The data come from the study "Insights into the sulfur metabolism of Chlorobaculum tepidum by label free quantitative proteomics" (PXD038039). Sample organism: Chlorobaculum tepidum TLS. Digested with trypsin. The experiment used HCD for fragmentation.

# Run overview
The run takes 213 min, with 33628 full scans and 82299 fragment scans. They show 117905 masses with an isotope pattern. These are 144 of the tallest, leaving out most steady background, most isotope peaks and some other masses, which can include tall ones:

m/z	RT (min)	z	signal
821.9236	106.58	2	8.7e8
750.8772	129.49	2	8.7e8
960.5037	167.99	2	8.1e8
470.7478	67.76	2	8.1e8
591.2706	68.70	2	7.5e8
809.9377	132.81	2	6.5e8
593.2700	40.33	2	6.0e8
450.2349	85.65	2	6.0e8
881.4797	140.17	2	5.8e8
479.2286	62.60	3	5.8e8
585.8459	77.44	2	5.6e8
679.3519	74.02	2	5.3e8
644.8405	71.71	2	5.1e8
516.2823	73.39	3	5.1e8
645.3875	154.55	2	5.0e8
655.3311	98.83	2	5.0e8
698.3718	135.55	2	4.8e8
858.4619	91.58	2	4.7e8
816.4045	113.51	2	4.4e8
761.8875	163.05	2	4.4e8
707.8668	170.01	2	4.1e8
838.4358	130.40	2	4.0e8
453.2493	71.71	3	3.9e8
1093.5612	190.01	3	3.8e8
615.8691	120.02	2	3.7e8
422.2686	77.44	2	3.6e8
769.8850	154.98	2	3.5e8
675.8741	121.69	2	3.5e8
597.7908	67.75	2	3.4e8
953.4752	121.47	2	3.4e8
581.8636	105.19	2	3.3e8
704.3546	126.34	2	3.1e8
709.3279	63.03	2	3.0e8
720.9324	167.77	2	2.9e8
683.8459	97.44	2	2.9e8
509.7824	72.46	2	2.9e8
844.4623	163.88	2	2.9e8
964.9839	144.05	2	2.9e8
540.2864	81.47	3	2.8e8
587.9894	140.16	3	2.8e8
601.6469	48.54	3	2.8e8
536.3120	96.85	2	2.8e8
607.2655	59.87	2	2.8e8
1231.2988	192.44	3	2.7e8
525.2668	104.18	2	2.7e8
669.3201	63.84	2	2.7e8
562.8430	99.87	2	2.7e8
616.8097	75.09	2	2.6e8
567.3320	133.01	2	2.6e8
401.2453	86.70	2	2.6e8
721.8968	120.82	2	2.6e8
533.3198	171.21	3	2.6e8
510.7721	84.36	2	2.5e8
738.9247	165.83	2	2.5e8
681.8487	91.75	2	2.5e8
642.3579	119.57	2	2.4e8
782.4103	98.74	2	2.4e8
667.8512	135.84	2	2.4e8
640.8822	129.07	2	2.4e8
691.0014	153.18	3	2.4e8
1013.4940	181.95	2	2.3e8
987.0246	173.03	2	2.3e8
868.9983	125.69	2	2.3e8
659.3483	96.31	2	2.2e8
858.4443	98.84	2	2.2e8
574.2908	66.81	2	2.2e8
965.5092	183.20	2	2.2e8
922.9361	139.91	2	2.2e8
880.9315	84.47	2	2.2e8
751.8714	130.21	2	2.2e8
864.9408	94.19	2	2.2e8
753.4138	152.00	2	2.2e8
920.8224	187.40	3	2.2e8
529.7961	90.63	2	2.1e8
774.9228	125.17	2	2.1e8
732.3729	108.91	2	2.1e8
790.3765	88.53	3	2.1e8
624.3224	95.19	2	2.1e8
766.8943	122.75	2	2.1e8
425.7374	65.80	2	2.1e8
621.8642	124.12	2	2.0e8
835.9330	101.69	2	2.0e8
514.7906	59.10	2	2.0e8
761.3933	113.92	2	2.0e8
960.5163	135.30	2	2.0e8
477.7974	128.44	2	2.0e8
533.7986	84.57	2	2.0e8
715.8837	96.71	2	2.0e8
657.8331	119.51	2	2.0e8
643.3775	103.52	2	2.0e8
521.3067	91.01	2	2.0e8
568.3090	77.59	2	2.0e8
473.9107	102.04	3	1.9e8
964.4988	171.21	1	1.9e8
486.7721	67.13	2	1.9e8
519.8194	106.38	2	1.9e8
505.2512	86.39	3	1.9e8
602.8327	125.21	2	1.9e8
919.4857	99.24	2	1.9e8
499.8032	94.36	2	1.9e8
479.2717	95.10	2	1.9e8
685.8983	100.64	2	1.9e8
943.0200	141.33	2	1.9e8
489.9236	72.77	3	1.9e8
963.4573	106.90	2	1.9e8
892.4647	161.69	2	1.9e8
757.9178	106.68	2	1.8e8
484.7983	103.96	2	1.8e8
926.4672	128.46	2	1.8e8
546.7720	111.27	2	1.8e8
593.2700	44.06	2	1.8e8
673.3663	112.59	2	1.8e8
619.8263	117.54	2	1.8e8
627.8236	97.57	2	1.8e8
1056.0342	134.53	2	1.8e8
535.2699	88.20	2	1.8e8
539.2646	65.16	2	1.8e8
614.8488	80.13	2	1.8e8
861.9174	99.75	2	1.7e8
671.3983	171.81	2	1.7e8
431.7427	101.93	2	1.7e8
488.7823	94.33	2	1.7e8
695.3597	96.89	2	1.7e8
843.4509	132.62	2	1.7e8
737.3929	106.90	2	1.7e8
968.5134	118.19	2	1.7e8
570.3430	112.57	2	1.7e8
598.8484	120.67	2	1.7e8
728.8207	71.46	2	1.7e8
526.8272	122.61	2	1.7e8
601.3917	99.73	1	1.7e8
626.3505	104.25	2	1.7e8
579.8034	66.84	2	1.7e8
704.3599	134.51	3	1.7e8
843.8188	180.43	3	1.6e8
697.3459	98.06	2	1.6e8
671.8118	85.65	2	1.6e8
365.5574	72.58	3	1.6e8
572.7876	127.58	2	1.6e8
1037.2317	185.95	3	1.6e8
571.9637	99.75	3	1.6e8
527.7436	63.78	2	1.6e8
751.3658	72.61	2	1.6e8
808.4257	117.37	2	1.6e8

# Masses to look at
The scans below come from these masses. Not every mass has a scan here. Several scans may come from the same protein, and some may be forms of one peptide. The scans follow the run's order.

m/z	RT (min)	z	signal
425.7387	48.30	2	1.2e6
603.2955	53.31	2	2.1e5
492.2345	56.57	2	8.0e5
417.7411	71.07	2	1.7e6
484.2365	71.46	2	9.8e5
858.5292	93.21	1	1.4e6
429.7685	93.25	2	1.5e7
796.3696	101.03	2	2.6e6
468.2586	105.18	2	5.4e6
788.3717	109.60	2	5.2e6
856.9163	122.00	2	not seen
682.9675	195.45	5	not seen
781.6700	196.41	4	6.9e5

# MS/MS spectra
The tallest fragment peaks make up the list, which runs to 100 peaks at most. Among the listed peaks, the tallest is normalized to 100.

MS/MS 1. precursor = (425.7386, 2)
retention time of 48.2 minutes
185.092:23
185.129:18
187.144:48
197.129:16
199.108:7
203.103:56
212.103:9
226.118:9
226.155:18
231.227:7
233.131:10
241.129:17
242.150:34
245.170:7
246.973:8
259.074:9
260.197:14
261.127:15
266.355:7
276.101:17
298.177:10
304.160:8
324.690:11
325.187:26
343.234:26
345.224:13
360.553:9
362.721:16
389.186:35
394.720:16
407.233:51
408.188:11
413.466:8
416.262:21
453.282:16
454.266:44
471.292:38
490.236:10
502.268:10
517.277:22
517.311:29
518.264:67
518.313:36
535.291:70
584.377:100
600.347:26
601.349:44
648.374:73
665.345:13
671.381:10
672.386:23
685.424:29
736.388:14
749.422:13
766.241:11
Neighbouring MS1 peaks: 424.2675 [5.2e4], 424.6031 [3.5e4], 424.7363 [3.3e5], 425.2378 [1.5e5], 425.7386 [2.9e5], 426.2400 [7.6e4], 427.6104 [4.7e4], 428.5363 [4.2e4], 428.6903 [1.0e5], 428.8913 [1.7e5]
Leading candidate: TTIQM(ox)IK
P(correct): 99%
Identified fragments: 185.092 -> b2-H2O | 203.103 -> b2 | 260.197 -> y2 | 298.177 -> b3-H2O | 324.690 -> y5++ | 343.234 -> y3-CH4SO | 389.186 -> int. IQM(ox) | 407.233 -> y3 | 471.292 -> y4-CH4SO | 490.236 -> int. TIQM(ox) | 502.268 -> int. IQM(ox)I | 517.277 -> y4-H2O | 518.264 -> y4-NH3 | 535.291 -> y4 | 584.377 -> y5-CH4SO | 648.374 -> y5 | 685.424 -> y6-CH4SO | 749.422 -> y6

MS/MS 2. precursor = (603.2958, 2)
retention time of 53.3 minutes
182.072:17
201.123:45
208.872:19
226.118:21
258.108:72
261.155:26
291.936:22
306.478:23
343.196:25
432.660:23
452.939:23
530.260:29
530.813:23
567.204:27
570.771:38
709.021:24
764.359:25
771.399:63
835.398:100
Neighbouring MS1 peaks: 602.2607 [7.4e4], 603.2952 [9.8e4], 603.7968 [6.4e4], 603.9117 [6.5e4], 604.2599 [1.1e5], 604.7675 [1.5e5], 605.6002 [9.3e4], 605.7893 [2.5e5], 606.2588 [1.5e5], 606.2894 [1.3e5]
Leading candidate: AADIAEQM(ox)VNK
P(correct): 90%
Identified fragments: 258.108 -> b3 | 261.155 -> y2 | 343.196 -> y3-NH3 | 764.359 -> y6 | 771.399 -> y7-CH4SO | 835.398 -> y7

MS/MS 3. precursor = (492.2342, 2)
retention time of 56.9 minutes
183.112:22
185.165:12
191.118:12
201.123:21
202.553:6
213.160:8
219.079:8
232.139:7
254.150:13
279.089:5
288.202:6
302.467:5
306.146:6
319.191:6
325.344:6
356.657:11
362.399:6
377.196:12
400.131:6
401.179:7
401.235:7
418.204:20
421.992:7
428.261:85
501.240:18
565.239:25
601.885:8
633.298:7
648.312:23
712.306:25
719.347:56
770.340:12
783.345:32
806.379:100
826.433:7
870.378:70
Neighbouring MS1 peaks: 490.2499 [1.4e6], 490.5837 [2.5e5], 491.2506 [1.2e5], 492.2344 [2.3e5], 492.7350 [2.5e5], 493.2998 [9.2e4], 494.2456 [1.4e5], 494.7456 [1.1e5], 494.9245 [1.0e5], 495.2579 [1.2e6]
Leading candidate: ISAFM(ox)QDR
P(correct): 99%
Identified fragments: 183.112 -> b2-H2O | 201.123 -> b2 | 254.150 -> b3-H2O | 306.146 -> int. SAF | 356.657 -> y5++ | 401.179 -> y3-NH3 | 418.204 -> y3 | 501.240 -> y4-CH4SO | 565.239 -> y4 | 648.312 -> y5-CH4SO | 712.306 -> y5 | 719.347 -> y6-CH4SO | 783.345 -> y6 | 806.379 -> y7-CH4SO | 870.378 -> y7

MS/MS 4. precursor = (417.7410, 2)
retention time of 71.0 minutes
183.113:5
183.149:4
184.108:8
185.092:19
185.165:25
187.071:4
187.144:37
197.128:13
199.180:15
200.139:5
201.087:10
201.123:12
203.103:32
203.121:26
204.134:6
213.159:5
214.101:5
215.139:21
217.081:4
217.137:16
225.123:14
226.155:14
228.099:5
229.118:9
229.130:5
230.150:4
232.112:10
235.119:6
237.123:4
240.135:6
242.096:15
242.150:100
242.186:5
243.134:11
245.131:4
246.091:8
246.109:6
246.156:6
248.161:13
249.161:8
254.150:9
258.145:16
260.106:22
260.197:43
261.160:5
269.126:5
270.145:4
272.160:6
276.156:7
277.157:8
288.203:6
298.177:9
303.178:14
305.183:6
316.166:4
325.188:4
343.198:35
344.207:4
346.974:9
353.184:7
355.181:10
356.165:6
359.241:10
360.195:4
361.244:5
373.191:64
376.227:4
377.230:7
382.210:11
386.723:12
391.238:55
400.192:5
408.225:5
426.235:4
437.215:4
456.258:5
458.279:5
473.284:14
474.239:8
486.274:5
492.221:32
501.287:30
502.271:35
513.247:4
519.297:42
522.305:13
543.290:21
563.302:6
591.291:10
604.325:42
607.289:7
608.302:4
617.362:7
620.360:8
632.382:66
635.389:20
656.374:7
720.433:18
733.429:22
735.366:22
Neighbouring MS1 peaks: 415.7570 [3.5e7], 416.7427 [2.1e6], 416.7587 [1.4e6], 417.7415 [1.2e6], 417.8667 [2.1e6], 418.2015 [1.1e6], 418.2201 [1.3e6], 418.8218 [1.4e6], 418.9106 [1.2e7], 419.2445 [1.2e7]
Compared with scan 1, the neutral mass is about 16.00 Da lighter. Recurring here: that scan's b2 and y2. Moved by the same mass: that scan's y3 to 391.238, y4 to 519.297, y5 to 632.382, y6 to 733.429.
Leading candidate: TTIQMIK
P(correct): 99%
Identified fragments: 185.092 -> b2-H2O | 203.103 -> b2 | 242.186 -> y2-H2O | 260.197 -> y2 | 298.177 -> b3-H2O | 325.188 -> int. TIQ-H2O | 343.198 -> int. TIQ | 373.191 -> int. IQM | 391.238 -> y3 | 426.235 -> b4-H2O | 474.239 -> int. TIQM | 486.274 -> int. IQMI | 501.287 -> y4-H2O | 502.271 -> y4-NH3 | 519.297 -> y4 | 632.382 -> y5 | 733.429 -> y6

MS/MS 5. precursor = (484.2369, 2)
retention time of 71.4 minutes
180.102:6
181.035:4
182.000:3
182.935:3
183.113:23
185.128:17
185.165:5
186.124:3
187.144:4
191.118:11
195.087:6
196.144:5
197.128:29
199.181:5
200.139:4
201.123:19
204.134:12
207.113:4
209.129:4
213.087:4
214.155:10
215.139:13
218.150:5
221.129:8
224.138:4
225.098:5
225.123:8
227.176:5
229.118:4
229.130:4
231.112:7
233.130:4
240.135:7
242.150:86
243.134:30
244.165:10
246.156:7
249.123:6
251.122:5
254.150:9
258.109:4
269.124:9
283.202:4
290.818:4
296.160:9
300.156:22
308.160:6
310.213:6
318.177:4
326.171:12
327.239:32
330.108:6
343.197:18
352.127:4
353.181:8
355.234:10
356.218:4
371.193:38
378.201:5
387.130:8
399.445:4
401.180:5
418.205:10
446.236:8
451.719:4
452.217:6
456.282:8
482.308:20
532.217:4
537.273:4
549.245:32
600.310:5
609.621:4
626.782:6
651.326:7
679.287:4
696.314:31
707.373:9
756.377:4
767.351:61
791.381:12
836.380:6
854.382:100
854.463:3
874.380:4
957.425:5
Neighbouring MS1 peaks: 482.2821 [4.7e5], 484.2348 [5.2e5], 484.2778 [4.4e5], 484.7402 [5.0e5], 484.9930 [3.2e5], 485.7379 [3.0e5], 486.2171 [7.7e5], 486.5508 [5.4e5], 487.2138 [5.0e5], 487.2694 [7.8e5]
Compared with scan 3, the neutral mass is about 15.99 Da lighter. Recurring here: that scan's b2 and y3. Shifted by that mass: that scan's y4 to 549.245, y5 to 696.314, y6 to 767.351, y7 to 854.382.
Leading candidate: ISAFMQDR
P(correct): 99%
Identified fragments: 183.113 -> b2-H2O | 201.123 -> b2 | 244.165 -> a3 | 254.150 -> b3-H2O | 401.180 -> y3-NH3 | 418.205 -> y3 | 532.217 -> y4-NH3 | 549.245 -> y4 | 679.287 -> y5-NH3 | 696.314 -> y5 | 767.351 -> y6 | 836.380 -> y7-H2O | 854.382 -> y7

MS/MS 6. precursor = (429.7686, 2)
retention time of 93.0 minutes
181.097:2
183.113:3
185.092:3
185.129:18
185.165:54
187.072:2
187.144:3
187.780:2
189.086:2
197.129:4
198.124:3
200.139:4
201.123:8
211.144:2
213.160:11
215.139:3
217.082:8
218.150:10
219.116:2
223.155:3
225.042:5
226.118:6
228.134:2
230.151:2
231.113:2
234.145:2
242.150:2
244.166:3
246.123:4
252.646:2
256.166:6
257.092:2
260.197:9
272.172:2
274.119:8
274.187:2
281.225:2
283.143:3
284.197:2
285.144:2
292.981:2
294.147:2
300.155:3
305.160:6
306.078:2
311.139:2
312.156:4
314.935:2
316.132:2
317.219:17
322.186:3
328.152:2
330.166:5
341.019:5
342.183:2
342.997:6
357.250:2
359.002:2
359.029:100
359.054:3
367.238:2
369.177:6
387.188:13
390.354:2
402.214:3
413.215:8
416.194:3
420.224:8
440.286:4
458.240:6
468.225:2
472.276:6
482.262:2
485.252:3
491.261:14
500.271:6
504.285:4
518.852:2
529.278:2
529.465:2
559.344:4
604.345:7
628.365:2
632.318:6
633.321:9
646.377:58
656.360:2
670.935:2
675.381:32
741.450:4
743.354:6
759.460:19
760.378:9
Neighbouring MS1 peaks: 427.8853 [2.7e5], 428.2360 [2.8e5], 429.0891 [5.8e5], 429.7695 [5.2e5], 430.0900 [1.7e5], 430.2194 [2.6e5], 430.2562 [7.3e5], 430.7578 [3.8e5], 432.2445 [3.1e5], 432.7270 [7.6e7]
Leading candidate: VLSELGLK
P(correct): 98%
Identified fragments: 185.165 -> a2 | 213.160 -> b2 | 260.197 -> y2 | 284.197 -> int. LGL | 300.155 -> int. ELG | 312.156 -> int. LSE-H2O | 317.219 -> y3 | 330.166 -> int. LSE | 387.188 -> int. SELG | 559.344 -> y5 | 628.365 -> y6-H2O | 646.377 -> y6 | 741.450 -> y7-H2O | 759.460 -> y7

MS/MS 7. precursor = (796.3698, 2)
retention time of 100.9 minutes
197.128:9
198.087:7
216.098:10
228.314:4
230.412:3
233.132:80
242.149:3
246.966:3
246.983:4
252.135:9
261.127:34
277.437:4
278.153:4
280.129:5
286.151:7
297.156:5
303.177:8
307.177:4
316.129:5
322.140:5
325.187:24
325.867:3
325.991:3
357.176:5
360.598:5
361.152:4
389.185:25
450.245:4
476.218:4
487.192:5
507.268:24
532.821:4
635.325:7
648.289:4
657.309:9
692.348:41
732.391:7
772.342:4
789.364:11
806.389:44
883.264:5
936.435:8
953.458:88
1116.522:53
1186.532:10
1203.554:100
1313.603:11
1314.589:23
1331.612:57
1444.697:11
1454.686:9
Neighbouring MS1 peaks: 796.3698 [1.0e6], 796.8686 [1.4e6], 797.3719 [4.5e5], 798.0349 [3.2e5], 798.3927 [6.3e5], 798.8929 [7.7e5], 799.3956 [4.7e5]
Leading candidate: M(ox)LQSYFNGQGFQR
P(correct): 99%
Identified fragments: 197.128 -> b2-CH4SO | 198.087 -> int. QS-H2O | 216.098 -> int. QS | 233.132 -> a2 | 242.149 -> int. LQ | 261.127 -> b2 | 286.151 -> y2-NH3 | 303.177 -> y2 | 325.187 -> b3-CH4SO | 389.185 -> b3 | 450.245 -> y3 | 476.218 -> b4 | 507.268 -> y4 | 635.325 -> y5 | 657.309 -> y11-H2O++ | 692.348 -> y6 | 789.364 -> y7-NH3 | 806.389 -> y7 | 936.435 -> y8-NH3 | 953.458 -> y8 | 1116.522 -> y9 | 1186.532 -> y10-NH3 | 1203.554 -> y10 | 1313.603 -> y11-H2O | 1314.589 -> y11-NH3 | 1331.612 -> y11 | 1444.697 -> y12

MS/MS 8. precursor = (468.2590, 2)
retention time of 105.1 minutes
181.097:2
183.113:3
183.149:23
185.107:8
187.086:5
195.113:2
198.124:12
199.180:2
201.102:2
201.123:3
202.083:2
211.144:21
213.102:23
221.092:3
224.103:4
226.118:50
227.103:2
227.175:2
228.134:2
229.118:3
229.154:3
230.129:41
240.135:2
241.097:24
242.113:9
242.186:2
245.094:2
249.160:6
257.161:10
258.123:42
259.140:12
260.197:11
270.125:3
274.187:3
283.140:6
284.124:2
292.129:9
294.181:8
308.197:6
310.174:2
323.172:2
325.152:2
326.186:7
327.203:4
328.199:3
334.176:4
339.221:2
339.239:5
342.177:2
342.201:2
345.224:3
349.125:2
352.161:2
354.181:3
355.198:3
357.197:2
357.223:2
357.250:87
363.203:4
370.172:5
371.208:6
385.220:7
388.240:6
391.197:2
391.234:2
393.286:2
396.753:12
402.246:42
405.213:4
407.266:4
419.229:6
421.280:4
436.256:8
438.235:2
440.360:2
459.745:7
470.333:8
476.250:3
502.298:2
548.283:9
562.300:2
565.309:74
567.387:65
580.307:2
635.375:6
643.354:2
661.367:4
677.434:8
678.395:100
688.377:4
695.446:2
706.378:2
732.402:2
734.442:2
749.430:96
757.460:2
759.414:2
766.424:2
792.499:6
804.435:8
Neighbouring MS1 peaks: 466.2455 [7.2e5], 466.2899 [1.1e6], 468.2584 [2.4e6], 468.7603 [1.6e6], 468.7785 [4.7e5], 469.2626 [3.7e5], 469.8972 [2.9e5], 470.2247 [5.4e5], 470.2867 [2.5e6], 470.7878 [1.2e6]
Leading candidate: WALYGAVR
P(correct): 99%
Identified fragments: 221.092 -> int. YG | 228.134 -> int. GAV | 230.129 -> a2 | 257.161 -> y2-NH3 | 258.123 -> b2 | 274.187 -> y2 | 292.129 -> int. YGA | 328.199 -> y3-NH3 | 334.176 -> int. LYG | 345.224 -> y3 | 371.208 -> b3 | 385.220 -> y4-NH3 | 391.197 -> int. YGAV | 402.246 -> y4 | 405.213 -> int. ALYG | 459.745 -> precursor-NH3++ | 548.283 -> y5-NH3 | 565.309 -> y5 | 661.367 -> y6-NH3 | 678.395 -> y6 | 732.402 -> y7-NH3 | 749.430 -> y7

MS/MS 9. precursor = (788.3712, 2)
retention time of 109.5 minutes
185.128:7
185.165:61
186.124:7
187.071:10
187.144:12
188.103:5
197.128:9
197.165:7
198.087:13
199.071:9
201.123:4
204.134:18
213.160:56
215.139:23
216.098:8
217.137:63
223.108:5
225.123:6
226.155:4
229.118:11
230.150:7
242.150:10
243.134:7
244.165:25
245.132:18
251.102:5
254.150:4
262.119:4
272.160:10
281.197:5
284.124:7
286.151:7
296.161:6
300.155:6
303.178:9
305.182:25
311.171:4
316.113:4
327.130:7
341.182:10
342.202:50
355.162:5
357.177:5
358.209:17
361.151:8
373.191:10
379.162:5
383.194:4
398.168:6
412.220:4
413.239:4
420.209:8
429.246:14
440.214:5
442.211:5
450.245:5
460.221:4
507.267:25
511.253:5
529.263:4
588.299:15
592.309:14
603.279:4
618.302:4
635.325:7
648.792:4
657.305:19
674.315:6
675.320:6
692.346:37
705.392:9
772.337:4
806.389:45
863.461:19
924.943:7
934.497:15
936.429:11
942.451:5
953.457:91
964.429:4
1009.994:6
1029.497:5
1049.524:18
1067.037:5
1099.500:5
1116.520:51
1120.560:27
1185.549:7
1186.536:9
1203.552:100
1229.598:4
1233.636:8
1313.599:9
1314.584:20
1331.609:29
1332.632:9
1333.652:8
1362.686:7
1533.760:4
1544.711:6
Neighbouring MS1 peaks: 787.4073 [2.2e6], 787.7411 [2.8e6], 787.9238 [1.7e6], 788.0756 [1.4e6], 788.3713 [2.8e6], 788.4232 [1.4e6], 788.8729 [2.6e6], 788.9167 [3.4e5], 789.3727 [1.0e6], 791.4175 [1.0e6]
Relative to scan 7, the neutral mass is about 16.00 Da lighter. The peaks in common include that scan's y4, y5, y6, y7, y8, y9, y10 and y11. Moved by the same mass: that scan's b2 to 245.132, b3 to 373.191, b4 to 460.221.
Leading candidate: MLQSYFNGQGFQR
P(correct): 99%
Identified fragments: 188.103 -> int. QS-CO | 198.087 -> int. QS-H2O | 216.098 -> int. QS | 217.137 -> a2 | 223.108 -> int. SY-CO | 242.150 -> int. LQ | 245.132 -> b2 | 251.102 -> int. SY | 262.119 -> int. FN | 286.151 -> y2-NH3 | 303.178 -> y2 | 361.151 -> int. QSY-H2O | 373.191 -> b3 | 379.162 -> int. QSY | 398.168 -> int. SYF | 442.211 -> b4-H2O | 450.245 -> y3 | 460.221 -> b4 | 507.267 -> y4 | 618.302 -> y5-NH3 | 635.325 -> y5 | 657.305 -> y11-H2O++ | 675.320 -> y6-NH3 | 692.346 -> y6 | 806.389 -> y7 | 936.429 -> y8-NH3 | 953.457 -> y8 | 1099.500 -> y9-NH3 | 1116.520 -> y9 | 1185.549 -> y10-H2O | 1186.536 -> y10-NH3 | 1203.552 -> y10 | 1313.599 -> y11-H2O | 1314.584 -> y11-NH3 | 1331.609 -> y11
Apparently also in the isolation window: IVEIADAGTLYANPK, charge 2, m/z 787.92; its peaks: 213.160 -> b2 | 244.165 -> y2 | 342.202 -> b3 | 358.209 -> y3 | 429.246 -> y4 | 592.309 -> y5 | 705.392 -> y6 | 863.461 -> y8 | 934.497 -> y9 | 1049.524 -> y10 | 1120.560 -> y11 | 1362.686 -> y13

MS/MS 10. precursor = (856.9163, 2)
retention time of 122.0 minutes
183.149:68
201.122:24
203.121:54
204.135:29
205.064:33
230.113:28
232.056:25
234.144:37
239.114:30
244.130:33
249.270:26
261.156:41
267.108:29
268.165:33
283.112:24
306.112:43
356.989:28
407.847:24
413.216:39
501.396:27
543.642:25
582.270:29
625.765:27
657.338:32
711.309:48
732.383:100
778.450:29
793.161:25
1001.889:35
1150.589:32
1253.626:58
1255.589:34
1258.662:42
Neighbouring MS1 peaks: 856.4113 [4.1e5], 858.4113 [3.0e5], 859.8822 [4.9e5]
Leading candidate: unidentified

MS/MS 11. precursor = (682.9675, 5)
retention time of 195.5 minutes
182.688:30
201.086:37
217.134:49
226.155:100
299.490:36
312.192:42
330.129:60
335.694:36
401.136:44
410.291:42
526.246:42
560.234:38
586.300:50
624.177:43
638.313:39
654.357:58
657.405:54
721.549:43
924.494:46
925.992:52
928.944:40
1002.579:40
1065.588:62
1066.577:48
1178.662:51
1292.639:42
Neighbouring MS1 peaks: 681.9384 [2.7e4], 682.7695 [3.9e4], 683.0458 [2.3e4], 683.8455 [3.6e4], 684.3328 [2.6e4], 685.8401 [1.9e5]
Leading candidate: GPIIFTYAPFNNILAFQHWIGGFFPKKER with an M+2 precursor
P(correct): 55%
Close rivals: other - 45%
Identified fragments: 586.300 -> int. PFNNI | 654.357 -> y16+++ | 657.405 -> y5 | 924.494 -> y15++ | 1065.588 -> y9 | 1178.662 -> y10

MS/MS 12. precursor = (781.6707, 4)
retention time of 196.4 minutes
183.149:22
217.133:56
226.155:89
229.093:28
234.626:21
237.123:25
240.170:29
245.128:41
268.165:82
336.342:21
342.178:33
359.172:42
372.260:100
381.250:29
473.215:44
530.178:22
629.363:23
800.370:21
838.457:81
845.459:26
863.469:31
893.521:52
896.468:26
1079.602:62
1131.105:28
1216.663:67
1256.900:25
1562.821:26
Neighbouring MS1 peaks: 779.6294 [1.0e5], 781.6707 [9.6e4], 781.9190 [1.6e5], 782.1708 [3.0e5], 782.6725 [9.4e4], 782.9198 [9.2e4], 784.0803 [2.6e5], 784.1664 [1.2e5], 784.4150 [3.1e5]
Leading candidate: GPIIFTYAPFNNILAFQHWIGGFFPKK
P(correct): 90%
Identified fragments: 217.133 -> int. PF-CO | 226.155 -> int. PK | 229.093 -> int. NN | 240.170 -> a3 | 245.128 -> int. PF | 268.165 -> b3 | 342.178 -> int. NNI | 359.172 -> int. PFN | 372.260 -> y3 | 381.250 -> b4 | 473.215 -> int. PFNN | 629.363 -> b6 | 838.457 -> y14++ | 845.459 -> b8-H2O | 863.469 -> b8 | 893.521 -> y8 | 1079.602 -> y9 | 1131.105 -> y19++ | 1216.663 -> y10 | 1562.821 -> y13

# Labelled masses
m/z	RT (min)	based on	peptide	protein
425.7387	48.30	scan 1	TTIQM(ox)IK	bchM
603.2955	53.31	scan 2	AADIAEQM(ox)VNK	bchM
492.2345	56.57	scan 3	ISAFM(ox)QDR	nuoH
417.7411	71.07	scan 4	TTIQMIK	bchM
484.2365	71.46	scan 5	ISAFMQDR	nuoH
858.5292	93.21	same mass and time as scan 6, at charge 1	VLSELGLK	bchM
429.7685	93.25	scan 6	VLSELGLK	bchM
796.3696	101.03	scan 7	M(ox)LQSYFNGQGFQR	bchM
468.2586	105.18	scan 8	WALYGAVR	nuoH
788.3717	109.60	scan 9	MLQSYFNGQGFQR	bchM
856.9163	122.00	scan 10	unlabelled	-
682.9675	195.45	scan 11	GPIIFTYAPFNNILAFQHWIGGFFPKKER with an M+2 precursor (uncertain)	bchM, if the peptide is right
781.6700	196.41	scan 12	GPIIFTYAPFNNILAFQHWIGGFFPKK	bchM

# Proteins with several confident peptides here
- Scans 1, 2, 4, 6, 7, 9 and 12: 5 peptides of Magnesium protoporphyrin IX methyltransferase (bchM, Q8KB38). These scans cover residues 14-26, 92-102, 160-186, 190-196 and 203-210 of its 232 residues. Scan 11 may belong here too.
- Scans 3, 5 and 8: 2 peptides of NADH-quinone oxidoreductase subunit H (nuoH, Q8KEB9). These scans cover residues 52-59 and 154-161 of its 359 residues.